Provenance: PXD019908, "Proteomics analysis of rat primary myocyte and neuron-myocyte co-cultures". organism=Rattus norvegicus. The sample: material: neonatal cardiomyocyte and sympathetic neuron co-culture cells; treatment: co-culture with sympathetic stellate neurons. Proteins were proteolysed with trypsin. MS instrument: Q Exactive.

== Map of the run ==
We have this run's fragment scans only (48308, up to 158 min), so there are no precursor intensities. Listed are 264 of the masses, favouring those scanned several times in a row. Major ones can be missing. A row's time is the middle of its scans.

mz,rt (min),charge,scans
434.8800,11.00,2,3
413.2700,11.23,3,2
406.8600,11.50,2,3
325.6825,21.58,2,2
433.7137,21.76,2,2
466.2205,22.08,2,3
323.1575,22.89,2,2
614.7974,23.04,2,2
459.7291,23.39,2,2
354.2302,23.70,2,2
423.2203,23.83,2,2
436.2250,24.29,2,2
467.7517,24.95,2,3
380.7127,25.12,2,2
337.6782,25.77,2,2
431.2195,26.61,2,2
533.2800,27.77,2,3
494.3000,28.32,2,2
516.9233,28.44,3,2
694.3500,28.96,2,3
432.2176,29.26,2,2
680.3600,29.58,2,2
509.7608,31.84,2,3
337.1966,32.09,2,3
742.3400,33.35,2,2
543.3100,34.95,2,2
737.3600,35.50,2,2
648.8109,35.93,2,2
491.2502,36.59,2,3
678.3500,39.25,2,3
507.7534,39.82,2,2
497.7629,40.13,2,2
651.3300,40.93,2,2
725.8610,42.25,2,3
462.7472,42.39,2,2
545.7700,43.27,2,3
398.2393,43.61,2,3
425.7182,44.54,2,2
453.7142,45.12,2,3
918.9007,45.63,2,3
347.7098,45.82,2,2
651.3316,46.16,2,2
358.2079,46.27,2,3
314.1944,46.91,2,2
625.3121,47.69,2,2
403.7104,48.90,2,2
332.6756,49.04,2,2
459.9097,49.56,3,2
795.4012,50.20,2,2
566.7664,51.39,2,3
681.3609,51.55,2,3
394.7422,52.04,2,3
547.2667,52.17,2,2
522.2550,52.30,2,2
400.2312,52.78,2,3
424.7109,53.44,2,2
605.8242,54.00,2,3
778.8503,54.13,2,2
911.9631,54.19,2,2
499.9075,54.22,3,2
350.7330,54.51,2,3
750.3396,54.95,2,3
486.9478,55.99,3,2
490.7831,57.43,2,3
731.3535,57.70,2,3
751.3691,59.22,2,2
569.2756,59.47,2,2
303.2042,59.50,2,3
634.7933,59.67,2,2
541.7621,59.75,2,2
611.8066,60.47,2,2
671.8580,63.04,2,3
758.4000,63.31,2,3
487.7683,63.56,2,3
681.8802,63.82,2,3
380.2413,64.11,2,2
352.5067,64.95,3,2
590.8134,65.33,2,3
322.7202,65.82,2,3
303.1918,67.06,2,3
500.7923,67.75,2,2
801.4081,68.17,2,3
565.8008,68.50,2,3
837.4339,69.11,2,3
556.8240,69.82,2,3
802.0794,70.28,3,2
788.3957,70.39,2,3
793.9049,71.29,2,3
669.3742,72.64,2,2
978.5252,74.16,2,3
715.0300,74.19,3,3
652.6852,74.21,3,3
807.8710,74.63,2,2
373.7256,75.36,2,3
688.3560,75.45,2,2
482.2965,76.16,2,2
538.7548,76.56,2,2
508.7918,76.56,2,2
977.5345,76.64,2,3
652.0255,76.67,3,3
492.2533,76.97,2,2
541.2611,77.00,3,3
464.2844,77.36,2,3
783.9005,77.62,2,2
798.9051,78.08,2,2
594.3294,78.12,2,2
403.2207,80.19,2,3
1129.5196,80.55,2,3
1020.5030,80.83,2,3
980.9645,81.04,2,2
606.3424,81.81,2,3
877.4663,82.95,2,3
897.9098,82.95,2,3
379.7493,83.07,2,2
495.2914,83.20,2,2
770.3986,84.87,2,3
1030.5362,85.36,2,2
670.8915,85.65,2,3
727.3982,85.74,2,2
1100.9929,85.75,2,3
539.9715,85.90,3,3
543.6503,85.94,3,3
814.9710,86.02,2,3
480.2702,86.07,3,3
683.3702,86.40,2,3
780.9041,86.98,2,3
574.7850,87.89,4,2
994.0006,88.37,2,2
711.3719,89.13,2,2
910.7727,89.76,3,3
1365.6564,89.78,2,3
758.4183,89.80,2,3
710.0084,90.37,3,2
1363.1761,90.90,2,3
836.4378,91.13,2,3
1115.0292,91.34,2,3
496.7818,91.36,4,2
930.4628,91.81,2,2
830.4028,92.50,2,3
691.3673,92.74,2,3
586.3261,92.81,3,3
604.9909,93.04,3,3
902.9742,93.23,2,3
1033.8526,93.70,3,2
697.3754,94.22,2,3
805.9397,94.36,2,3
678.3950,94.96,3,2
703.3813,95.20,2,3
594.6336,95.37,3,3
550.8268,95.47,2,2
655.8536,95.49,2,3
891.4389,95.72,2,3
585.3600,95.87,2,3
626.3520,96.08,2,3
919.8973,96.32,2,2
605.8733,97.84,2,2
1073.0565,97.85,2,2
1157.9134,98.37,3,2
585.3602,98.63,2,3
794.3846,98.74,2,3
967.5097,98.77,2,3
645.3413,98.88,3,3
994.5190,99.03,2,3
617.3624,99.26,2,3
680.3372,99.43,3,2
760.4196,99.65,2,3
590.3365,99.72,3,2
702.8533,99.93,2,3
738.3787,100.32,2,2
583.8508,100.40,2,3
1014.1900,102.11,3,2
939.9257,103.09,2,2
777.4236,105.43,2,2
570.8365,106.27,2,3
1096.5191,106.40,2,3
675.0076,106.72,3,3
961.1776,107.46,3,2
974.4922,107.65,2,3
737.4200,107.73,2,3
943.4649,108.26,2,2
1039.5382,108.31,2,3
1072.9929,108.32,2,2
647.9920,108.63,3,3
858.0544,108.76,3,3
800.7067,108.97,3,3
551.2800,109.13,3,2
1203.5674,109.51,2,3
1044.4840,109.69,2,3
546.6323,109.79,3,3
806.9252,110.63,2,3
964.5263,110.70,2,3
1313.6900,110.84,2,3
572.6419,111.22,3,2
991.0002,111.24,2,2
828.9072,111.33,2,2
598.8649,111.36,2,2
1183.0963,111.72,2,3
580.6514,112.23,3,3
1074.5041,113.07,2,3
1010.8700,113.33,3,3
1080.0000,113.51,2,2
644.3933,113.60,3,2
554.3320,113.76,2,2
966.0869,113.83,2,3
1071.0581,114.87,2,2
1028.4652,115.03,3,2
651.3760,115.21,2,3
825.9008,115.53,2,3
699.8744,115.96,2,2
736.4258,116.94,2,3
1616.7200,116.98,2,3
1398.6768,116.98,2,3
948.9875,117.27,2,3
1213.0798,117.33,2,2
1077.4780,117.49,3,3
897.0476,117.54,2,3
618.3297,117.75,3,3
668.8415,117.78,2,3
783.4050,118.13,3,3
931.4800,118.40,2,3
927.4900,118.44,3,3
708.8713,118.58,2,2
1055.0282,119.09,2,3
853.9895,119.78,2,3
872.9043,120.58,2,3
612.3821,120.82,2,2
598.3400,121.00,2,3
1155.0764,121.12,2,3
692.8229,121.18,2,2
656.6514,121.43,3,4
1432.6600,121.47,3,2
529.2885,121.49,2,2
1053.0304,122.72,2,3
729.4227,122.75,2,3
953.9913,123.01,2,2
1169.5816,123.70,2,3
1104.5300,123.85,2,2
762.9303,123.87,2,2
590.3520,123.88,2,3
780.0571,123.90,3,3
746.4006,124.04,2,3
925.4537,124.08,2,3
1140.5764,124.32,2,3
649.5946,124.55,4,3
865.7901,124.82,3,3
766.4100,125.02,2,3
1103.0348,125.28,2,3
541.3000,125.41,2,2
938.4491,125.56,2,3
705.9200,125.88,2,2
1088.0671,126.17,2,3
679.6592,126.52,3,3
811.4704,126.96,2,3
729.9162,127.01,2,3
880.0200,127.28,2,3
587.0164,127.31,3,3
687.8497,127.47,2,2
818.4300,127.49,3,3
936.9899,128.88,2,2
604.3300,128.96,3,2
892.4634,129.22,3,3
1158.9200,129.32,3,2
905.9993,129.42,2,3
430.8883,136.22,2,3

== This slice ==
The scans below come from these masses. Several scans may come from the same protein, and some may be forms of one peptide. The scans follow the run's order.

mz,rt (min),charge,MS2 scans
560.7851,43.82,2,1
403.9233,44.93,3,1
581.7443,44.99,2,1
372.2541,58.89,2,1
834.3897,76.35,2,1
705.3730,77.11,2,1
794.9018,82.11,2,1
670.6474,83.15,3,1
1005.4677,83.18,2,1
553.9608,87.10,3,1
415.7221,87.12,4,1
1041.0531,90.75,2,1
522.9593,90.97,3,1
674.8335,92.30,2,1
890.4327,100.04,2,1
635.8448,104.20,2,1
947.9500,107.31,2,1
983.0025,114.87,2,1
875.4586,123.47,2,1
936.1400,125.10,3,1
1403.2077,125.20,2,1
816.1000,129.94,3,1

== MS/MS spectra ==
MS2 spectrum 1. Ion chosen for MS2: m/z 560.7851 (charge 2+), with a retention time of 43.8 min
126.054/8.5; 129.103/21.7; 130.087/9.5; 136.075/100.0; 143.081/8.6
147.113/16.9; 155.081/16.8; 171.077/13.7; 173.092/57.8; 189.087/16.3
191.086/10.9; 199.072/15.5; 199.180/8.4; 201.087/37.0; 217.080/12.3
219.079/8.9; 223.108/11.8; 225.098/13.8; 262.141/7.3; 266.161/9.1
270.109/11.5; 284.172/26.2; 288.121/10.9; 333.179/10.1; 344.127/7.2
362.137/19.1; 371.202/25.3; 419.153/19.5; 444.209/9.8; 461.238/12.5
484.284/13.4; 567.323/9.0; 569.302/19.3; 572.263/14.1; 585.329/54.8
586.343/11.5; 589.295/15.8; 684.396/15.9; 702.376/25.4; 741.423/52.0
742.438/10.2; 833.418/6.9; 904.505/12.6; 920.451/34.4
Assignment: ESYGVTLSHK
ID confidence: near certain
Fragment matches:
126.054/8.5 = ?; 129.103/21.7 = y1-H2O; 130.087/9.5 = y1-NH3; 136.075/100.0 = imm. Y; 143.081/8.6 = ?
147.113/16.9 = y1; 155.081/16.8 = ?; 171.077/13.7 = ?; 173.092/57.8 = ?; 189.087/16.3 = a2
191.086/10.9 = ?; 199.072/15.5 = b2-H2O; 199.180/8.4 = ?; 201.087/37.0 = ?; 217.080/12.3 = b2
219.079/8.9 = ?; 223.108/11.8 = ?; 225.098/13.8 = SH internal; 262.141/7.3 = ?; 266.161/9.1 = y2-H2O
270.109/11.5 = ?; 284.172/26.2 = y2; 288.121/10.9 = ?; 333.179/10.1 = ?; 344.127/7.2 = ?
362.137/19.1 = b3-H2O; 371.202/25.3 = y3; 419.153/19.5 = b4-H2O; 444.209/9.8 = ?; 461.238/12.5 = ?
484.284/13.4 = y4; 567.323/9.0 = y5-H2O; 569.302/19.3 = ?; 572.263/14.1 = ?; 585.329/54.8 = y5
586.343/11.5 = ?; 589.295/15.8 = ?; 684.396/15.9 = y6; 702.376/25.4 = ?; 741.423/52.0 = y7
742.438/10.2 = ?; 833.418/6.9 = ?; 904.505/12.6 = y8; 920.451/34.4 = ?
Apparently also in the isolation window: AESMLQQADK (2+, m/z 560.77): b2 201.09, y2 262.14, y5 589.30, y6 702.38, y7 833.42, y8 920.45

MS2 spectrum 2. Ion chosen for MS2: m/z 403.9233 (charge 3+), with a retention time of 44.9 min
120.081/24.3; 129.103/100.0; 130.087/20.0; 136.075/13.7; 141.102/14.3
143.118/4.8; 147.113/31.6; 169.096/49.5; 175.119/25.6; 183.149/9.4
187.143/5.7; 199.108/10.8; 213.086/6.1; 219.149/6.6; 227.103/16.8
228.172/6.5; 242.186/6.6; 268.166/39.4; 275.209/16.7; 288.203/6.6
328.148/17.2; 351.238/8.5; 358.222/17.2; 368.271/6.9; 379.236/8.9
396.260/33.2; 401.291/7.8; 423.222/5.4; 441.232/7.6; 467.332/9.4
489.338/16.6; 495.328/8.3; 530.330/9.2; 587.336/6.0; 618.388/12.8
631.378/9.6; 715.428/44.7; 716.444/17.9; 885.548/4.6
Assignment: KVPAVPETLKK
ID confidence: near certain
Fragment matches:
120.081/24.3 = ?; 129.103/100.0 = y1-H2O; 130.087/20.0 = y1-NH3; 136.075/13.7 = ?; 141.102/14.3 = ?
143.118/4.8 = ?; 147.113/31.6 = y1; 169.096/49.5 = ?; 175.119/25.6 = ?; 183.149/9.4 = ?
187.143/5.7 = ?; 199.108/10.8 = ?; 213.086/6.1 = ?; 219.149/6.6 = ?; 227.103/16.8 = ?
228.172/6.5 = b2; 242.186/6.6 = ?; 268.166/39.4 = VPA internal; 275.209/16.7 = y2; 288.203/6.6 = ?
328.148/17.2 = ?; 351.238/8.5 = ?; 358.222/17.2 = y6 2+; 368.271/6.9 = ?; 379.236/8.9 = b4-NH3
396.260/33.2 = b4; 401.291/7.8 = ?; 423.222/5.4 = ?; 441.232/7.6 = PETL internal; 467.332/9.4 = a5
489.338/16.6 = y4; 495.328/8.3 = b5; 530.330/9.2 = ?; 587.336/6.0 = ?; 618.388/12.8 = y5
631.378/9.6 = ?; 715.428/44.7 = y6; 716.444/17.9 = ?; 885.548/4.6 = y8

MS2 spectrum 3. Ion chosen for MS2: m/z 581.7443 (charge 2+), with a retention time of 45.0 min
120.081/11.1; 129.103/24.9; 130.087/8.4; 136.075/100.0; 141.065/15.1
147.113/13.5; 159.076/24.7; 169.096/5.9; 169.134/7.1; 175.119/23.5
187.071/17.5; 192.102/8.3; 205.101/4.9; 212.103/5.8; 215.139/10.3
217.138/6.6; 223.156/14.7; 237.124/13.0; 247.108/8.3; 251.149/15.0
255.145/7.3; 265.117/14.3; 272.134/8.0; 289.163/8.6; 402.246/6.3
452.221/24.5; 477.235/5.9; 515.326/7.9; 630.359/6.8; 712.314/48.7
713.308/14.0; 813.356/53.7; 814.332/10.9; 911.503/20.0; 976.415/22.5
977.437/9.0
Assignment: GEYTMEYNR
ID confidence: near certain
Fragment matches:
120.081/11.1 = ?; 129.103/24.9 = ?; 130.087/8.4 = ?; 136.075/100.0 = imm. Y; 141.065/15.1 = ?
147.113/13.5 = ?; 159.076/24.7 = a2; 169.096/5.9 = ?; 169.134/7.1 = ?; 175.119/23.5 = y1
187.071/17.5 = b2; 192.102/8.3 = ?; 205.101/4.9 = ?; 212.103/5.8 = ?; 215.139/10.3 = ?
217.138/6.6 = ?; 223.156/14.7 = ?; 237.124/13.0 = YT-CO internal; 247.108/8.3 = YT-H2O internal; 251.149/15.0 = ?
255.145/7.3 = ?; 265.117/14.3 = YT internal; 272.134/8.0 = y2-NH3; 289.163/8.6 = y2; 402.246/6.3 = ?
452.221/24.5 = y3; 477.235/5.9 = ?; 515.326/7.9 = ?; 630.359/6.8 = ?; 712.314/48.7 = y5
713.308/14.0 = ?; 813.356/53.7 = y6; 814.332/10.9 = ?; 911.503/20.0 = ?; 976.415/22.5 = y7
977.437/9.0 = ?

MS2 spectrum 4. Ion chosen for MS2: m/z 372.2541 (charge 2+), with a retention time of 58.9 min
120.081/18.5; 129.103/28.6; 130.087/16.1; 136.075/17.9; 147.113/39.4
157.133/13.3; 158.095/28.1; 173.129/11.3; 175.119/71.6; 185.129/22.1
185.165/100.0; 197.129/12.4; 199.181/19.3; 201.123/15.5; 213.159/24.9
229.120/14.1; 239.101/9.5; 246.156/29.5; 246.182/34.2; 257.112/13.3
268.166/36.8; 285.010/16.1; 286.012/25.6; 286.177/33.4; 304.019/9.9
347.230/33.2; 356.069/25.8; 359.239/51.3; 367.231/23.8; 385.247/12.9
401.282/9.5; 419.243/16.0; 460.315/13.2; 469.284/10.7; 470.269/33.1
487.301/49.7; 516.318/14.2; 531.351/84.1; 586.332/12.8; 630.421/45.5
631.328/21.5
Assignment: IVALTVK
ID confidence: near certain
Fragment matches:
120.081/18.5 = ?; 129.103/28.6 = y1-H2O; 130.087/16.1 = y1-NH3; 136.075/17.9 = ?; 147.113/39.4 = y1
157.133/13.3 = ?; 158.095/28.1 = ?; 173.129/11.3 = ?; 175.119/71.6 = ?; 185.129/22.1 = ?
185.165/100.0 = a2; 197.129/12.4 = ?; 199.181/19.3 = ?; 201.123/15.5 = ?; 213.159/24.9 = b2
229.120/14.1 = ?; 239.101/9.5 = ?; 246.156/29.5 = ?; 246.182/34.2 = y2; 257.112/13.3 = ?
268.166/36.8 = ALT-H2O internal; 285.010/16.1 = ?; 286.012/25.6 = ?; 286.177/33.4 = ALT internal; 304.019/9.9 = ?
347.230/33.2 = y3; 356.069/25.8 = ?; 359.239/51.3 = ?; 367.231/23.8 = ?; 385.247/12.9 = VALT internal
401.282/9.5 = ?; 419.243/16.0 = ?; 460.315/13.2 = y4; 469.284/10.7 = ?; 470.269/33.1 = ?
487.301/49.7 = ?; 516.318/14.2 = ?; 531.351/84.1 = y5; 586.332/12.8 = ?; 630.421/45.5 = y6
631.328/21.5 = ?

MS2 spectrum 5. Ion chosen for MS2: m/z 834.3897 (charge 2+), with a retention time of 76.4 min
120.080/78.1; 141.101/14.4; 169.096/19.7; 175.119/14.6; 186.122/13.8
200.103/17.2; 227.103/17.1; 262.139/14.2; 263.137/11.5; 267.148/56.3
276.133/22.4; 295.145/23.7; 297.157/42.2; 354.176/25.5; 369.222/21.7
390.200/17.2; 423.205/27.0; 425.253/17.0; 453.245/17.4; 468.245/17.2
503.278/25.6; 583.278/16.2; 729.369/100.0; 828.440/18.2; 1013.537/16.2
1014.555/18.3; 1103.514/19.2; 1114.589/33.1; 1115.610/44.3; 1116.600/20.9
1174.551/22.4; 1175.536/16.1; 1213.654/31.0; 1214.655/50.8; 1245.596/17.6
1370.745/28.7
Assignment: FFQAAC(+57.02)DVPELQDK
ID confidence: near certain
Fragment matches:
120.080/78.1 = imm. F; 141.101/14.4 = ?; 169.096/19.7 = ?; 175.119/14.6 = ?; 186.122/13.8 = ?
200.103/17.2 = QA internal; 227.103/17.1 = PE internal; 262.139/14.2 = y2; 263.137/11.5 = ?; 267.148/56.3 = a2
276.133/22.4 = FQ internal; 295.145/23.7 = b2; 297.157/42.2 = ?; 354.176/25.5 = ?; 369.222/21.7 = ?
390.200/17.2 = y3; 423.205/27.0 = b3; 425.253/17.0 = ?; 453.245/17.4 = ?; 468.245/17.2 = PELQ internal
503.278/25.6 = y4; 583.278/16.2 = PELQD internal; 729.369/100.0 = y6; 828.440/18.2 = y7; 1013.537/16.2 = ?
1014.555/18.3 = ?; 1103.514/19.2 = y9; 1114.589/33.1 = ?; 1115.610/44.3 = ?; 1116.600/20.9 = ?
1174.551/22.4 = y10; 1175.536/16.1 = ?; 1213.654/31.0 = ?; 1214.655/50.8 = ?; 1245.596/17.6 = y11
1370.745/28.7 = ?

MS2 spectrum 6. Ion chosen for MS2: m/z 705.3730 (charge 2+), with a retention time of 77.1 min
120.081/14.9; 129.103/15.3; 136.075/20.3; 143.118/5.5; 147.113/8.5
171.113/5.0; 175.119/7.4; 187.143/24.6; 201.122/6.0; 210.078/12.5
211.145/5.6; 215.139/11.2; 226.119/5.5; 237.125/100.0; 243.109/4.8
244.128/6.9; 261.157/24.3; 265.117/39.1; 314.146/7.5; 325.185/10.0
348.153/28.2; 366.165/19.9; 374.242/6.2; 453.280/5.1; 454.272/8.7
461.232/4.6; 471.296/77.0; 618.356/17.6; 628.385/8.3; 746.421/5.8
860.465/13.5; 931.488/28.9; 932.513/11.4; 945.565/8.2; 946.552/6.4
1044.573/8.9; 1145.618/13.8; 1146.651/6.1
Assignment: TYTIANQFPLNK
ID confidence: near certain
Fragment matches:
120.081/14.9 = imm. F; 129.103/15.3 = y1-H2O; 136.075/20.3 = imm. Y; 143.118/5.5 = ?; 147.113/8.5 = y1
171.113/5.0 = ?; 175.119/7.4 = ?; 187.143/24.6 = TI-CO internal; 201.122/6.0 = ?; 210.078/12.5 = ?
211.145/5.6 = PL internal; 215.139/11.2 = TI internal; 226.119/5.5 = ?; 237.125/100.0 = a2; 243.109/4.8 = NQ internal
244.128/6.9 = y2-NH3; 261.157/24.3 = y2; 265.117/39.1 = b2; 314.146/7.5 = ANQ internal; 325.185/10.0 = PLN internal
348.153/28.2 = b3-H2O; 366.165/19.9 = b3; 374.242/6.2 = y3; 453.280/5.1 = y4-H2O; 454.272/8.7 = y4-NH3
461.232/4.6 = b4-H2O; 471.296/77.0 = y4; 618.356/17.6 = y5; 628.385/8.3 = ?; 746.421/5.8 = y6
860.465/13.5 = y7; 931.488/28.9 = y8; 932.513/11.4 = ?; 945.565/8.2 = ?; 946.552/6.4 = ?
1044.573/8.9 = y9; 1145.618/13.8 = y10; 1146.651/6.1 = ?

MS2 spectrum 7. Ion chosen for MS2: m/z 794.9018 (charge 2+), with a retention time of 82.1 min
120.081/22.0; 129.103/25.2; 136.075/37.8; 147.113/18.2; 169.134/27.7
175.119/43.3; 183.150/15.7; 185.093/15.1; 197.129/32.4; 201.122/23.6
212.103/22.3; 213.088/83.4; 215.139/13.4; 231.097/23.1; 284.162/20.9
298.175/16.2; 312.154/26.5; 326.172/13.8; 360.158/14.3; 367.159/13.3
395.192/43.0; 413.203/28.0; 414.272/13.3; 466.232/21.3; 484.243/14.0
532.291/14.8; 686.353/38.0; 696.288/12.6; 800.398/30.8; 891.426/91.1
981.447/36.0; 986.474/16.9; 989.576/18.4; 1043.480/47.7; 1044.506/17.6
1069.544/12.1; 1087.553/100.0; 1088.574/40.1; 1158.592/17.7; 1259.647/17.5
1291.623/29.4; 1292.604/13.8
Assignment: ETVTAPVPFDFTHK
ID confidence: near certain
Fragment matches:
120.081/22.0 = imm. F; 129.103/25.2 = y1-H2O; 136.075/37.8 = ?; 147.113/18.2 = y1; 169.134/27.7 = ?
175.119/43.3 = ?; 183.150/15.7 = ?; 185.093/15.1 = ?; 197.129/32.4 = ?; 201.122/23.6 = ?
212.103/22.3 = ?; 213.088/83.4 = b2-H2O; 215.139/13.4 = ?; 231.097/23.1 = b2; 284.162/20.9 = ?
298.175/16.2 = ?; 312.154/26.5 = b3-H2O; 326.172/13.8 = ?; 360.158/14.3 = PFD internal; 367.159/13.3 = ?
395.192/43.0 = ?; 413.203/28.0 = b4-H2O; 414.272/13.3 = ?; 466.232/21.3 = ?; 484.243/14.0 = b5-H2O
532.291/14.8 = y4; 686.353/38.0 = ?; 696.288/12.6 = ?; 800.398/30.8 = ?; 891.426/91.1 = y7
981.447/36.0 = ?; 986.474/16.9 = ?; 989.576/18.4 = ?; 1043.480/47.7 = ?; 1044.506/17.6 = ?
1069.544/12.1 = y9-H2O; 1087.553/100.0 = y9; 1088.574/40.1 = ?; 1158.592/17.7 = y10; 1259.647/17.5 = y11
1291.623/29.4 = ?; 1292.604/13.8 = ?

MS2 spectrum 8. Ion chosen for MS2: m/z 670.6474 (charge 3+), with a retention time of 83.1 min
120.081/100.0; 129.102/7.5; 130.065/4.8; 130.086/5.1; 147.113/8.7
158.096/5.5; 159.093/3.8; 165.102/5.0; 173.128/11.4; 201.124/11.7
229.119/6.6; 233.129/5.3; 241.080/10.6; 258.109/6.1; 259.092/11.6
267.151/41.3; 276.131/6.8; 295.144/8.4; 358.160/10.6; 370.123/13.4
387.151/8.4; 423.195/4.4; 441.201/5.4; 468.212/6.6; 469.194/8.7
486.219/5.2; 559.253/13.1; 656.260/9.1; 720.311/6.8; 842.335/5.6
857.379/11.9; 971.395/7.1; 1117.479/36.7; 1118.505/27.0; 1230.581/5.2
Assignment: FFQEEVIPYHEEWEK
ID confidence: near certain
Fragment matches:
120.081/100.0 = imm. F; 129.102/7.5 = y1-H2O; 130.065/4.8 = ?; 130.086/5.1 = y1-NH3; 147.113/8.7 = y1
158.096/5.5 = ?; 159.093/3.8 = imm. W; 165.102/5.0 = ?; 173.128/11.4 = ?; 201.124/11.7 = EV-CO internal
229.119/6.6 = EV internal; 233.129/5.3 = ?; 241.080/10.6 = EE-H2O internal; 258.109/6.1 = QE internal; 259.092/11.6 = EE internal
267.151/41.3 = a2; 276.131/6.8 = ?; 295.144/8.4 = b2; 358.160/10.6 = EEV internal; 370.123/13.4 = ?
387.151/8.4 = QEE internal; 423.195/4.4 = b3; 441.201/5.4 = ?; 468.212/6.6 = ?; 469.194/8.7 = ?
486.219/5.2 = QEEV internal; 559.253/13.1 = y8 2+; 656.260/9.1 = ?; 720.311/6.8 = y5; 842.335/5.6 = ?
857.379/11.9 = y6; 971.395/7.1 = ?; 1117.479/36.7 = y8; 1118.505/27.0 = ?; 1230.581/5.2 = y9

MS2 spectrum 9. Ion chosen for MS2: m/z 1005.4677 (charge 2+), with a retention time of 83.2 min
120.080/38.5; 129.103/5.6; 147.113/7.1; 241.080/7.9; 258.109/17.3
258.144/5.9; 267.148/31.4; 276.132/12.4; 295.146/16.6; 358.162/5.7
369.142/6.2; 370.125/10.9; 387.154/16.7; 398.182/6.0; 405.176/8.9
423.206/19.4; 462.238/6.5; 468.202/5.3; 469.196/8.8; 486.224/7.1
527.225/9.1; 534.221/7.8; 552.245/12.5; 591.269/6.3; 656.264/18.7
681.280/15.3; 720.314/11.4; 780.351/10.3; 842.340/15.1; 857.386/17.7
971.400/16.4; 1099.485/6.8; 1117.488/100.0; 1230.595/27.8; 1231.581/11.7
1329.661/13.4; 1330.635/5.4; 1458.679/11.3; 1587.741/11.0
The same neutral mass as scan 8, at another charge and at about the same time. Shared peaks include that scan's b2, b3, y1, y5, y6, y8 and y9.
Assignment: FFQEEVIPYHEEWEK
ID confidence: near certain
Fragment matches:
120.080/38.5 = imm. F; 129.103/5.6 = y1-H2O; 147.113/7.1 = y1; 241.080/7.9 = ?; 258.109/17.3 = QE internal
258.144/5.9 = y2-H2O; 267.148/31.4 = a2; 276.132/12.4 = ?; 295.146/16.6 = b2; 358.162/5.7 = EEV internal
369.142/6.2 = QEE-H2O internal; 370.125/10.9 = ?; 387.154/16.7 = QEE internal; 398.182/6.0 = PYH internal; 405.176/8.9 = FQE internal
423.206/19.4 = b3; 462.238/6.5 = y3; 468.202/5.3 = ?; 469.196/8.8 = ?; 486.224/7.1 = QEEV internal
527.225/9.1 = PYHE internal; 534.221/7.8 = FQEE internal; 552.245/12.5 = b4; 591.269/6.3 = y4; 656.264/18.7 = ?
681.280/15.3 = b5; 720.314/11.4 = y5; 780.351/10.3 = b6; 842.340/15.1 = ?; 857.386/17.7 = y6
971.400/16.4 = ?; 1099.485/6.8 = y8-H2O; 1117.488/100.0 = y8; 1230.595/27.8 = y9; 1231.581/11.7 = ?
1329.661/13.4 = y10; 1330.635/5.4 = ?; 1458.679/11.3 = y11; 1587.741/11.0 = y12

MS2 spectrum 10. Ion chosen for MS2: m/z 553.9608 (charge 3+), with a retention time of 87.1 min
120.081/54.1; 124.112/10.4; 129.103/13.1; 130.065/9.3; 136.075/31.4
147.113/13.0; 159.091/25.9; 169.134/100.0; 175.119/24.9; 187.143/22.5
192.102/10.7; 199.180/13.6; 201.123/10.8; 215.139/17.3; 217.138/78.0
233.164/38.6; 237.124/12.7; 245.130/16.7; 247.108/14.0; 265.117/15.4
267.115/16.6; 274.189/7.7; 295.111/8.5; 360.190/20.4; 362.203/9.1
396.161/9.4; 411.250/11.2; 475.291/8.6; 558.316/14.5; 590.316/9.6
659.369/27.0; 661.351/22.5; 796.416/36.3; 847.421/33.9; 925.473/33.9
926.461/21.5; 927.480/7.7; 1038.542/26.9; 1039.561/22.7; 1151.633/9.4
Assignment: IMYTILEHTFHVR
ID confidence: near certain
Fragment matches:
120.081/54.1 = imm. F; 124.112/10.4 = ?; 129.103/13.1 = ?; 130.065/9.3 = ?; 136.075/31.4 = imm. Y
147.113/13.0 = ?; 159.091/25.9 = ?; 169.134/100.0 = ?; 175.119/24.9 = y1; 187.143/22.5 = TI-CO internal
192.102/10.7 = ?; 199.180/13.6 = ?; 201.123/10.8 = ?; 215.139/17.3 = TI internal; 217.138/78.0 = a2
233.164/38.6 = ?; 237.124/12.7 = YT-CO internal; 245.130/16.7 = b2; 247.108/14.0 = YT-H2O internal; 265.117/15.4 = YT internal
267.115/16.6 = MY-CO internal; 274.189/7.7 = y2; 295.111/8.5 = MY internal; 360.190/20.4 = ?; 362.203/9.1 = ?
396.161/9.4 = MYT internal; 411.250/11.2 = y3; 475.291/8.6 = ?; 558.316/14.5 = y4; 590.316/9.6 = ?
659.369/27.0 = y5; 661.351/22.5 = ?; 796.416/36.3 = y6; 847.421/33.9 = ?; 925.473/33.9 = y7
926.461/21.5 = ?; 927.480/7.7 = ?; 1038.542/26.9 = y8; 1039.561/22.7 = ?; 1151.633/9.4 = y9

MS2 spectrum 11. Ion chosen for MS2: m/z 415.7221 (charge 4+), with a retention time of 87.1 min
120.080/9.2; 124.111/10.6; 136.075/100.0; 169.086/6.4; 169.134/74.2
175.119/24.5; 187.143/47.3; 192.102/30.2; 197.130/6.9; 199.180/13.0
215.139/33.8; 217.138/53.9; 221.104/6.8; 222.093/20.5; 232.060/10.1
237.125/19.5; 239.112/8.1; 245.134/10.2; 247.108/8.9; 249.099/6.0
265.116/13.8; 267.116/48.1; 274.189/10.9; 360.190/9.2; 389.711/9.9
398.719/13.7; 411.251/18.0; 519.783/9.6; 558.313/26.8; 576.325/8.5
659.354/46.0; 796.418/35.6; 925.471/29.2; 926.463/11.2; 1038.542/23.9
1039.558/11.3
Same neutral mass as scan 10, in a different charge state and at about the same time. Recurring here: that scan's y1, y2, y3, y4, y5, y6, y7 and y8.
Assignment: IMYTILEHTFHVR
ID confidence: near certain
Fragment matches:
120.080/9.2 = imm. F; 124.111/10.6 = ?; 136.075/100.0 = imm. Y; 169.086/6.4 = ?; 169.134/74.2 = ?
175.119/24.5 = y1; 187.143/47.3 = ?; 192.102/30.2 = ?; 197.130/6.9 = TI-H2O internal; 199.180/13.0 = ?
215.139/33.8 = TI internal; 217.138/53.9 = a2; 221.104/6.8 = ?; 222.093/20.5 = ?; 232.060/10.1 = ?
237.125/19.5 = ?; 239.112/8.1 = ?; 245.134/10.2 = b2; 247.108/8.9 = ?; 249.099/6.0 = ?
265.116/13.8 = ?; 267.116/48.1 = ?; 274.189/10.9 = y2; 360.190/9.2 = ?; 389.711/9.9 = y6-H2O 2+
398.719/13.7 = y6 2+; 411.251/18.0 = y3; 519.783/9.6 = y8 2+; 558.313/26.8 = y4; 576.325/8.5 = y9 2+
659.354/46.0 = y5; 796.418/35.6 = y6; 925.471/29.2 = y7; 926.463/11.2 = ?; 1038.542/23.9 = y8
1039.558/11.3 = ?

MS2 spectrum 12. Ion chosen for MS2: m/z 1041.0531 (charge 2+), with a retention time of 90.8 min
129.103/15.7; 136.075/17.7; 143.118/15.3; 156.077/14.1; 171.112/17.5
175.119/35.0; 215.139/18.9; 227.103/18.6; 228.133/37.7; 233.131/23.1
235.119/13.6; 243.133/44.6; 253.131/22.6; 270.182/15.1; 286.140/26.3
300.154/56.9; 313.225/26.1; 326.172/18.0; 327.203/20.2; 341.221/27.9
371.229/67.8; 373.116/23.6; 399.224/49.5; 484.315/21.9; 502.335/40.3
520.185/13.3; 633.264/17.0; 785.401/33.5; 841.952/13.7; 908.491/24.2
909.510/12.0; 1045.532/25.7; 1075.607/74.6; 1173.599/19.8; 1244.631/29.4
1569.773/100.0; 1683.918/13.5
Assignment: LEGVLPEVAQHYQDTLIR
ID confidence: near certain
Fragment matches:
129.103/15.7 = ?; 136.075/17.7 = imm. Y; 143.118/15.3 = VA-CO internal; 156.077/14.1 = ?; 171.112/17.5 = VA internal
175.119/35.0 = y1; 215.139/18.9 = a2; 227.103/18.6 = PE internal; 228.133/37.7 = ?; 233.131/23.1 = ?
235.119/13.6 = ?; 243.133/44.6 = b2; 253.131/22.6 = ?; 270.182/15.1 = GVL internal; 286.140/26.3 = EGV internal
300.154/56.9 = b3; 313.225/26.1 = ?; 326.172/18.0 = PEV internal; 327.203/20.2 = ?; 341.221/27.9 = ?
371.229/67.8 = a4; 373.116/23.6 = ?; 399.224/49.5 = b4; 484.315/21.9 = y4-H2O; 502.335/40.3 = y4
520.185/13.3 = ?; 633.264/17.0 = ?; 785.401/33.5 = y13 2+; 841.952/13.7 = y14 2+; 908.491/24.2 = b9
909.510/12.0 = ?; 1045.532/25.7 = y8; 1075.607/74.6 = ?; 1173.599/19.8 = y9; 1244.631/29.4 = y10
1569.773/100.0 = y13; 1683.918/13.5 = ?

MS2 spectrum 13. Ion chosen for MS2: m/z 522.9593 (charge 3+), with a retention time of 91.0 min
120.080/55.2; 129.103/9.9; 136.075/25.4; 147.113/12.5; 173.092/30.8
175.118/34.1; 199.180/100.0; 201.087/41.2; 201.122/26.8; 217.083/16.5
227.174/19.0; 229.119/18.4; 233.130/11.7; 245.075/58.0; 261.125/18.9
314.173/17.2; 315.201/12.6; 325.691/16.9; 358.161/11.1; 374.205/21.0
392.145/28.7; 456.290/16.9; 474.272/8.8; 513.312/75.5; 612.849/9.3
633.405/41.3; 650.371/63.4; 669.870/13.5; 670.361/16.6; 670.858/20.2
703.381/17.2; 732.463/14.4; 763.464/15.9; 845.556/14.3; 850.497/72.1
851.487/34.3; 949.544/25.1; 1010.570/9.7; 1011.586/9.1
Assignment: LLDEFVSLHGPALR
ID confidence: near certain
Fragment matches:
120.080/55.2 = imm. F; 129.103/9.9 = ?; 136.075/25.4 = ?; 147.113/12.5 = ?; 173.092/30.8 = ?
175.118/34.1 = y1; 199.180/100.0 = a2; 201.087/41.2 = ?; 201.122/26.8 = SL internal; 217.083/16.5 = DE-CO internal
227.174/19.0 = b2; 229.119/18.4 = LD internal; 233.130/11.7 = ?; 245.075/58.0 = DE internal; 261.125/18.9 = ?
314.173/17.2 = ?; 315.201/12.6 = ?; 325.691/16.9 = y6 2+; 358.161/11.1 = LDE internal; 374.205/21.0 = ?
392.145/28.7 = DEF internal; 456.290/16.9 = y4; 474.272/8.8 = ?; 513.312/75.5 = y5; 612.849/9.3 = ?
633.405/41.3 = ?; 650.371/63.4 = y6; 669.870/13.5 = ?; 670.361/16.6 = ?; 670.858/20.2 = y12 2+
703.381/17.2 = ?; 732.463/14.4 = ?; 763.464/15.9 = y7; 845.556/14.3 = ?; 850.497/72.1 = y8
851.487/34.3 = ?; 949.544/25.1 = y9; 1010.570/9.7 = ?; 1011.586/9.1 = ?

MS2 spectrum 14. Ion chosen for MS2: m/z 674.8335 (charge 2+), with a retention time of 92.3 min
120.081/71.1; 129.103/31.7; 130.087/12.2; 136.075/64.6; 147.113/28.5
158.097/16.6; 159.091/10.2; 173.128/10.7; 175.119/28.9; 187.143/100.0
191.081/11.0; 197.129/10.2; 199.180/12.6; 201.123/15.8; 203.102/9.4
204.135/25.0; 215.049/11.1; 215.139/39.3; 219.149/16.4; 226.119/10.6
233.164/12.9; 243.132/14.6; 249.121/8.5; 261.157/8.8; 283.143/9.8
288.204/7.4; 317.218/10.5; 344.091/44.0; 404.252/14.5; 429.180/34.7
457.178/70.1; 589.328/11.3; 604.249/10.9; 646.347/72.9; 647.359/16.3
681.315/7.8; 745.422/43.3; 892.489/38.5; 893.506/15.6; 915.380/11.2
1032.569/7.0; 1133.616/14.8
Assignment: C(+39.99)AEIFVGGQSIGK
ID confidence: likely
Fragment matches:
120.081/71.1 = imm. F; 129.103/31.7 = y1-H2O; 130.087/12.2 = y1-NH3; 136.075/64.6 = ?; 147.113/28.5 = y1
158.097/16.6 = ?; 159.091/10.2 = ?; 173.128/10.7 = SI-CO internal; 175.119/28.9 = ?; 187.143/100.0 = ?
191.081/11.0 = ?; 197.129/10.2 = ?; 199.180/12.6 = ?; 201.123/15.8 = SI internal; 203.102/9.4 = ?
204.135/25.0 = y2; 215.049/11.1 = b2; 215.139/39.3 = EI-CO internal; 219.149/16.4 = ?; 226.119/10.6 = ?
233.164/12.9 = ?; 243.132/14.6 = EI internal; 249.121/8.5 = ?; 261.157/8.8 = ?; 283.143/9.8 = ?
288.204/7.4 = ?; 317.218/10.5 = y3; 344.091/44.0 = b3; 404.252/14.5 = y4; 429.180/34.7 = a4
457.178/70.1 = b4; 589.328/11.3 = y6; 604.249/10.9 = b5; 646.347/72.9 = y7; 647.359/16.3 = ?
681.315/7.8 = ?; 745.422/43.3 = y8; 892.489/38.5 = y9; 893.506/15.6 = ?; 915.380/11.2 = ?
1032.569/7.0 = ?; 1133.616/14.8 = ?

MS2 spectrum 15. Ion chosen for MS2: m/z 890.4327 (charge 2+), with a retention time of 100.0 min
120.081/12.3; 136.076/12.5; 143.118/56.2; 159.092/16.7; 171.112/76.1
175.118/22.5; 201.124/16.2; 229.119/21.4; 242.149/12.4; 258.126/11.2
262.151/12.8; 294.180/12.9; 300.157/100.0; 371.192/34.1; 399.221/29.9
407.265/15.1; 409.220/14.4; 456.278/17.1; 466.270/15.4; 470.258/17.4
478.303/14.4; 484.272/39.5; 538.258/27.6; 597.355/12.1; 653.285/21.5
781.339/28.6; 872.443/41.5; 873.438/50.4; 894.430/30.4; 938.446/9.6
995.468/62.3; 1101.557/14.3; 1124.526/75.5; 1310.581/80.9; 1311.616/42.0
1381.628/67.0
Assignment: AVEVAWETLQDEFSR
ID confidence: near certain
Fragment matches:
120.081/12.3 = imm. F; 136.076/12.5 = ?; 143.118/56.2 = a2; 159.092/16.7 = imm. W; 171.112/76.1 = b2
175.118/22.5 = y1; 201.124/16.2 = VE-CO internal; 229.119/21.4 = VE internal; 242.149/12.4 = LQ internal; 258.126/11.2 = ?
262.151/12.8 = y2; 294.180/12.9 = ?; 300.157/100.0 = b3; 371.192/34.1 = ?; 399.221/29.9 = b4
407.265/15.1 = ?; 409.220/14.4 = y3; 456.278/17.1 = ?; 466.270/15.4 = ?; 470.258/17.4 = b5
478.303/14.4 = ?; 484.272/39.5 = ?; 538.258/27.6 = y4; 597.355/12.1 = ?; 653.285/21.5 = y5
781.339/28.6 = y6; 872.443/41.5 = ?; 873.438/50.4 = ?; 894.430/30.4 = y7; 938.446/9.6 = ?
995.468/62.3 = y8; 1101.557/14.3 = ?; 1124.526/75.5 = y9; 1310.581/80.9 = y10; 1311.616/42.0 = ?
1381.628/67.0 = y11

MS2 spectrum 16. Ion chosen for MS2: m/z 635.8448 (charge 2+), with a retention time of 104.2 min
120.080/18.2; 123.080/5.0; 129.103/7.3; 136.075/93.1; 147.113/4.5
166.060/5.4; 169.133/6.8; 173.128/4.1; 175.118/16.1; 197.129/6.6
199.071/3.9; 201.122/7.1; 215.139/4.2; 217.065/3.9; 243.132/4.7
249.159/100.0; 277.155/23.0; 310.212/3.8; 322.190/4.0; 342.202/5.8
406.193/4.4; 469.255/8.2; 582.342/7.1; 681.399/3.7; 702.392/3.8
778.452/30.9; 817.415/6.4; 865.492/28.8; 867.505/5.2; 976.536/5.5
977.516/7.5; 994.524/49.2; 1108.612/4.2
Assignment: YIESPVLFFR
ID confidence: near certain
Fragment matches:
120.080/18.2 = imm. F; 123.080/5.0 = ?; 129.103/7.3 = ?; 136.075/93.1 = imm. Y; 147.113/4.5 = ?
166.060/5.4 = ?; 169.133/6.8 = PV-CO internal; 173.128/4.1 = ?; 175.118/16.1 = y1; 197.129/6.6 = PV internal
199.071/3.9 = ?; 201.122/7.1 = ?; 215.139/4.2 = IE-CO internal; 217.065/3.9 = ?; 243.132/4.7 = IE internal
249.159/100.0 = a2; 277.155/23.0 = b2; 310.212/3.8 = PVL internal; 322.190/4.0 = y2; 342.202/5.8 = ?
406.193/4.4 = b3; 469.255/8.2 = y3; 582.342/7.1 = y4; 681.399/3.7 = y5; 702.392/3.8 = ?
778.452/30.9 = y6; 817.415/6.4 = ?; 865.492/28.8 = y7; 867.505/5.2 = ?; 976.536/5.5 = y8-H2O
977.516/7.5 = y8-NH3; 994.524/49.2 = y8; 1108.612/4.2 = ?

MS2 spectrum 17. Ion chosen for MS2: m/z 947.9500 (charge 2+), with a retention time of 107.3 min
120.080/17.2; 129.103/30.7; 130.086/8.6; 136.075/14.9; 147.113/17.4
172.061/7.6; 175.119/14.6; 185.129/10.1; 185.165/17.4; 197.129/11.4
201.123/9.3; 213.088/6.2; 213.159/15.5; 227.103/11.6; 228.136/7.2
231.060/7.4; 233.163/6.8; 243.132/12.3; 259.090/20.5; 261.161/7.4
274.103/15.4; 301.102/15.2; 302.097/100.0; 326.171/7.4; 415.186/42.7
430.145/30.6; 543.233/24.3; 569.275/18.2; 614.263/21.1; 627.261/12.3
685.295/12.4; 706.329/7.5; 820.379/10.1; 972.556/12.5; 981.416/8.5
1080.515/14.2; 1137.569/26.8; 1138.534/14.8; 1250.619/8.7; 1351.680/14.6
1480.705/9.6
Assignment: (+27.99)-SDALETLGFLNHYQMK
ID confidence: very likely
Fragment matches:
120.080/17.2 = imm. F; 129.103/30.7 = y1-H2O; 130.086/8.6 = y1-NH3; 136.075/14.9 = imm. Y; 147.113/17.4 = y1
172.061/7.6 = ?; 175.119/14.6 = ?; 185.129/10.1 = AL internal; 185.165/17.4 = ?; 197.129/11.4 = ?
201.123/9.3 = ?; 213.088/6.2 = ?; 213.159/15.5 = ?; 227.103/11.6 = ?; 228.136/7.2 = ?
231.060/7.4 = b2; 233.163/6.8 = FL-CO internal; 243.132/12.3 = LE internal; 259.090/20.5 = ?; 261.161/7.4 = FL internal
274.103/15.4 = a3; 301.102/15.2 = ?; 302.097/100.0 = b3; 326.171/7.4 = ?; 415.186/42.7 = b4
430.145/30.6 = ?; 543.233/24.3 = NHYQ internal; 569.275/18.2 = y4; 614.263/21.1 = ?; 627.261/12.3 = b6-H2O
685.295/12.4 = ?; 706.329/7.5 = y5; 820.379/10.1 = y6; 972.556/12.5 = ?; 981.416/8.5 = ?
1080.515/14.2 = y8; 1137.569/26.8 = y9; 1138.534/14.8 = ?; 1250.619/8.7 = y10; 1351.680/14.6 = y11
1480.705/9.6 = y12

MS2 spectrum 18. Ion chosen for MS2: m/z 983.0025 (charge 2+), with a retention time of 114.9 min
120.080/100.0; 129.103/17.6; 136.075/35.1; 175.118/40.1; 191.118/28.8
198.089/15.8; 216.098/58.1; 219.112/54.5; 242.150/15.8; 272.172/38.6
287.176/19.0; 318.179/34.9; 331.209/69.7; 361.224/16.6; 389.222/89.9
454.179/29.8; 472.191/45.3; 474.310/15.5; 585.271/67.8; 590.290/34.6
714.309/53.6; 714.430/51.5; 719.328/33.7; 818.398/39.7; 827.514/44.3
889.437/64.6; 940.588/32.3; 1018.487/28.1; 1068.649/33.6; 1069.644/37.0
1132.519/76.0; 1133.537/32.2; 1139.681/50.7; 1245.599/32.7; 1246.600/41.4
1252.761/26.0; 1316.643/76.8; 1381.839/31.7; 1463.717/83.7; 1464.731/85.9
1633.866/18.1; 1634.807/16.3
Assignment: FALGIFAINEAVESGDVGR
ID confidence: near certain
Fragment matches:
120.080/100.0 = imm. F; 129.103/17.6 = ?; 136.075/35.1 = ?; 175.118/40.1 = y1; 191.118/28.8 = a2
198.089/15.8 = ?; 216.098/58.1 = ?; 219.112/54.5 = b2; 242.150/15.8 = ALG internal; 272.172/38.6 = ?
287.176/19.0 = ?; 318.179/34.9 = GIF internal; 331.209/69.7 = y3; 361.224/16.6 = a4; 389.222/89.9 = b4
454.179/29.8 = ?; 472.191/45.3 = ?; 474.310/15.5 = ?; 585.271/67.8 = ?; 590.290/34.6 = y6
714.309/53.6 = ?; 714.430/51.5 = ?; 719.328/33.7 = y7; 818.398/39.7 = y8; 827.514/44.3 = ?
889.437/64.6 = y9; 940.588/32.3 = ?; 1018.487/28.1 = y10; 1068.649/33.6 = ?; 1069.644/37.0 = ?
1132.519/76.0 = y11; 1133.537/32.2 = ?; 1139.681/50.7 = ?; 1245.599/32.7 = y12; 1246.600/41.4 = y12 13C
1252.761/26.0 = ?; 1316.643/76.8 = y13; 1381.839/31.7 = ?; 1463.717/83.7 = y14; 1464.731/85.9 = y14 13C
1633.866/18.1 = ?; 1634.807/16.3 = b16

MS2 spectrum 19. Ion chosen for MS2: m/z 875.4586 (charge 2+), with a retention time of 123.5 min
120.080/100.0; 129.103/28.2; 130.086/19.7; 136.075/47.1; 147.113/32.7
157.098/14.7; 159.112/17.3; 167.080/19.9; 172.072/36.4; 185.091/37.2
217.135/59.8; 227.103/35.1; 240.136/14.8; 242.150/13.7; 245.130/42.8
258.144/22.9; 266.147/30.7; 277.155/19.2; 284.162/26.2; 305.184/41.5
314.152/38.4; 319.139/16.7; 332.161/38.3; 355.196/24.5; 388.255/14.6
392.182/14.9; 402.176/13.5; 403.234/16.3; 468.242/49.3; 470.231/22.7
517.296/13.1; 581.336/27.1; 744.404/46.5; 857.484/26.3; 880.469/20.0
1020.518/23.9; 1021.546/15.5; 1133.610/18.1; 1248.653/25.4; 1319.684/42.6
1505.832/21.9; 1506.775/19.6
Assignment: FPSVADLYLYLYSAK
ID confidence: near certain
Fragment matches:
120.080/100.0 = imm. F; 129.103/28.2 = y1-H2O; 130.086/19.7 = y1-NH3; 136.075/47.1 = imm. Y; 147.113/32.7 = y1
157.098/14.7 = PS-CO internal; 159.112/17.3 = ?; 167.080/19.9 = PS-H2O internal; 172.072/36.4 = ?; 185.091/37.2 = PS internal
217.135/59.8 = a2; 227.103/35.1 = ?; 240.136/14.8 = SVA-H2O internal; 242.150/13.7 = ?; 245.130/42.8 = b2
258.144/22.9 = SVA internal; 266.147/30.7 = ?; 277.155/19.2 = LY internal; 284.162/26.2 = PSV internal; 305.184/41.5 = y3
314.152/38.4 = b3-H2O; 319.139/16.7 = ?; 332.161/38.3 = b3; 355.196/24.5 = PSVA internal; 388.255/14.6 = ?
392.182/14.9 = DLY internal; 402.176/13.5 = ?; 403.234/16.3 = ?; 468.242/49.3 = y4; 470.231/22.7 = ?
517.296/13.1 = ?; 581.336/27.1 = y5; 744.404/46.5 = y6; 857.484/26.3 = y7; 880.469/20.0 = ?
1020.518/23.9 = ?; 1021.546/15.5 = ?; 1133.610/18.1 = y9; 1248.653/25.4 = y10; 1319.684/42.6 = y11
1505.832/21.9 = ?; 1506.775/19.6 = ?

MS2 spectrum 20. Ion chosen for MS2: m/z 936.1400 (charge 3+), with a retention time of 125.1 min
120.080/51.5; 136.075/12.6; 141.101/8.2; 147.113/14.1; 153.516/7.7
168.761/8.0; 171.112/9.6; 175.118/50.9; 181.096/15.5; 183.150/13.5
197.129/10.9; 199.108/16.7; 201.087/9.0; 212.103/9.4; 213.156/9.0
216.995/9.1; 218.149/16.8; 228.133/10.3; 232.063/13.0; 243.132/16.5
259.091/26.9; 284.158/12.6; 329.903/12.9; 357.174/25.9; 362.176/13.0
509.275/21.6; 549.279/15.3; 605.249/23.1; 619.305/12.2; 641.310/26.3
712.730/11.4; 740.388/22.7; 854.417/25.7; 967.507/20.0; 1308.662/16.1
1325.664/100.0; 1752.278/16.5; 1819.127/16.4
Assignment: NPNAMLVNLEEALAPTYQDVLYQAK selected as M+1
ID confidence: very likely
Fragment matches:
120.080/51.5 = ?; 136.075/12.6 = imm. Y; 141.101/8.2 = ?; 147.113/14.1 = y1; 153.516/7.7 = ?
168.761/8.0 = ?; 171.112/9.6 = ?; 175.118/50.9 = ?; 181.096/15.5 = ?; 183.150/13.5 = ?
197.129/10.9 = ?; 199.108/16.7 = ?; 201.087/9.0 = ?; 212.103/9.4 = b2; 213.156/9.0 = ?
216.995/9.1 = ?; 218.149/16.8 = y2; 228.133/10.3 = ?; 232.063/13.0 = ?; 243.132/16.5 = ?
259.091/26.9 = ?; 284.158/12.6 = ?; 329.903/12.9 = ?; 357.174/25.9 = ?; 362.176/13.0 = ?
509.275/21.6 = y4; 549.279/15.3 = ?; 605.249/23.1 = ?; 619.305/12.2 = ?; 641.310/26.3 = b6
712.730/11.4 = ?; 740.388/22.7 = b7; 854.417/25.7 = b8; 967.507/20.0 = b9; 1308.662/16.1 = y11-NH3
1325.664/100.0 = y11; 1752.278/16.5 = ?; 1819.127/16.4 = ?

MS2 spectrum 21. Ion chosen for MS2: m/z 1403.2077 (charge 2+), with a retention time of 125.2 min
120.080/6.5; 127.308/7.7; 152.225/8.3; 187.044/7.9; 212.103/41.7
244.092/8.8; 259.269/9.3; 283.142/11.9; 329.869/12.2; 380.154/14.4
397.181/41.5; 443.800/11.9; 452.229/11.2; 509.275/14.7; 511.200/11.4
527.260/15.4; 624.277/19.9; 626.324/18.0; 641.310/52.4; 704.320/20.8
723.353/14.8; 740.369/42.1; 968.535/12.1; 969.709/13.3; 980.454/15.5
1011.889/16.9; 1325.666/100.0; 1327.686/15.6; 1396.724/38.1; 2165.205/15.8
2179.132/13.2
Assignment: NPNAMLVNLEEALAPTYQDVLYQAK
ID confidence: very likely
Fragment matches:
120.080/6.5 = ?; 127.308/7.7 = ?; 152.225/8.3 = ?; 187.044/7.9 = ?; 212.103/41.7 = b2
244.092/8.8 = QD internal; 259.269/9.3 = ?; 283.142/11.9 = PNA internal; 329.869/12.2 = ?; 380.154/14.4 = b4-NH3
397.181/41.5 = b4; 443.800/11.9 = ?; 452.229/11.2 = ?; 509.275/14.7 = y4; 511.200/11.4 = b5-NH3
527.260/15.4 = ?; 624.277/19.9 = b6-NH3; 626.324/18.0 = ?; 641.310/52.4 = b6; 704.320/20.8 = PTYQDV internal
723.353/14.8 = b7-NH3; 740.369/42.1 = b7; 968.535/12.1 = ?; 969.709/13.3 = ?; 980.454/15.5 = ?
1011.889/16.9 = ?; 1325.666/100.0 = y11; 1327.686/15.6 = ?; 1396.724/38.1 = y12; 2165.205/15.8 = ?
2179.132/13.2 = ?

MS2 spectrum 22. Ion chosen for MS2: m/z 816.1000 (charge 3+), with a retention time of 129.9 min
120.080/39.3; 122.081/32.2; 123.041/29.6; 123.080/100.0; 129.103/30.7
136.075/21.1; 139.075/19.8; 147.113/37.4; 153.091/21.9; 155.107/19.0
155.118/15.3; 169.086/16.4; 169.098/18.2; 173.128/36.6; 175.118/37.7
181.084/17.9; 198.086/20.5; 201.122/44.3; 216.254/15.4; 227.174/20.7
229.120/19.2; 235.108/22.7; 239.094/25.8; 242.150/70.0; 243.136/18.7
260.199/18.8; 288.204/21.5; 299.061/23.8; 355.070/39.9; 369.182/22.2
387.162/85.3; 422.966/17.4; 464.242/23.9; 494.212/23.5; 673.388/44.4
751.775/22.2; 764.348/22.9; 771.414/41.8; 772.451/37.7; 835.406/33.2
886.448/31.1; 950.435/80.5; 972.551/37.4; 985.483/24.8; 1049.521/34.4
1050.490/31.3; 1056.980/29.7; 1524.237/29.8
Assignment: VTSELLQLLLQ(+0.98)SAVDANM(+15.99)NTLR
ID confidence: toss-up
Lower-ranked matches: VTSELLQLLLQSAVDANM(+15.99)NTLR selected as M+1 (toss-up)
Either deamidation, or the instrument picked a heavier isotope.
Fragment matches, taking the likeliest candidate:
120.080/39.3 = ?; 122.081/32.2 = ?; 123.041/29.6 = ?; 123.080/100.0 = ?; 129.103/30.7 = ?
136.075/21.1 = ?; 139.075/19.8 = ?; 147.113/37.4 = ?; 153.091/21.9 = ?; 155.107/19.0 = ?
155.118/15.3 = ?; 169.086/16.4 = ?; 169.098/18.2 = ?; 173.128/36.6 = a2; 175.118/37.7 = y1
181.084/17.9 = ?; 198.086/20.5 = ?; 201.122/44.3 = b2; 216.254/15.4 = ?; 227.174/20.7 = ?
229.120/19.2 = ?; 235.108/22.7 = ?; 239.094/25.8 = ?; 242.150/70.0 = ?; 243.136/18.7 = ?
260.199/18.8 = ?; 288.204/21.5 = y2; 299.061/23.8 = ?; 355.070/39.9 = ?; 369.182/22.2 = ?
387.162/85.3 = ?; 422.966/17.4 = ?; 464.242/23.9 = ?; 494.212/23.5 = ?; 673.388/44.4 = ?
751.775/22.2 = ?; 764.348/22.9 = ?; 771.414/41.8 = y7-CH4SO; 772.451/37.7 = ?; 835.406/33.2 = y7
886.448/31.1 = ?; 950.435/80.5 = y8; 972.551/37.4 = ?; 985.483/24.8 = ?; 1049.521/34.4 = ?
1050.490/31.3 = ?; 1056.980/29.7 = ?; 1524.237/29.8 = ?

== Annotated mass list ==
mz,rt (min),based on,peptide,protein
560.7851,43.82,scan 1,ESYGVTLSHK,Ociad1
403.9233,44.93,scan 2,KVPAVPETLKK,Rpl7
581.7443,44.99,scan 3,GEYTMEYNR,Gfm1
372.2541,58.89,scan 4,IVALTVK,Mrps15
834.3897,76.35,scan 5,FFQAAC(+57.02)DVPELQDK,Iqgap1
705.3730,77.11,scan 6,TYTIANQFPLNK,Farsb
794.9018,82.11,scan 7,ETVTAPVPFDFTHK,Gfm1
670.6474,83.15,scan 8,FFQEEVIPYHEEWEK,Acadl
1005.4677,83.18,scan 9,FFQEEVIPYHEEWEK,Acadl
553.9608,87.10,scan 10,IMYTILEHTFHVR,Gars1
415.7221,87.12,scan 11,IMYTILEHTFHVR,Gars1
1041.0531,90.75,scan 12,LEGVLPEVAQHYQDTLIR,Iqgap1
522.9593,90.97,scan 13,LLDEFVSLHGPALR,Ttll12
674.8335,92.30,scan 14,C(+39.99)AEIFVGGQSIGK (uncertain),"Farsb, if the peptide is right"
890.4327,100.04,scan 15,AVEVAWETLQDEFSR,Opa1
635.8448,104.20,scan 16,YIESPVLFFR,Ttll12
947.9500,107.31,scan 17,(+27.99)-SDALETLGFLNHYQMK,Hnrnpl
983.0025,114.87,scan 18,FALGIFAINEAVESGDVGR,Iqgap1
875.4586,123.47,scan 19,FPSVADLYLYLYSAK,Gars1
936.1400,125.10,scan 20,NPNAMLVNLEEALAPTYQDVLYQAK selected as M+1,Iqgap1
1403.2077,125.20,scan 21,NPNAMLVNLEEALAPTYQDVLYQAK,Iqgap1
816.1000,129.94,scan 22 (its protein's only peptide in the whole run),VTSELLQLLLQ(+0.98)SAVDANM(+15.99)NTLR (only a guess),"Manba, if the peptide is right (rests on one peptide)"

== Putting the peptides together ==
- Scans 3 and 7: 2 peptides of Elongation factor G, mitochondrial (Gfm1, Q07803). These scans cover residues 527-540 and 711-719 of its 751 residues.
- Scans 5, 12, 18, 20 and 21: 4 peptides of IQ motif containing GTPase activating protein 1 (Iqgap1, A0A8I6AJK7). These scans cover residues 361-385, 687-704, 742-760 and 1384-1397 of its 1776 residues.
- Scans 10, 11 and 19: 2 peptides of Glycine--tRNA ligase (Gars1, Q5I0G4). These scans cover residues 354-368 and 573-585 of its 728 residues.
- Scans 13 and 16: 2 peptides of Tubulin tyrosine ligase like 12 (Ttll12, D4A1Q9). These scans cover residues 71-84 and 496-505 of its 688 residues.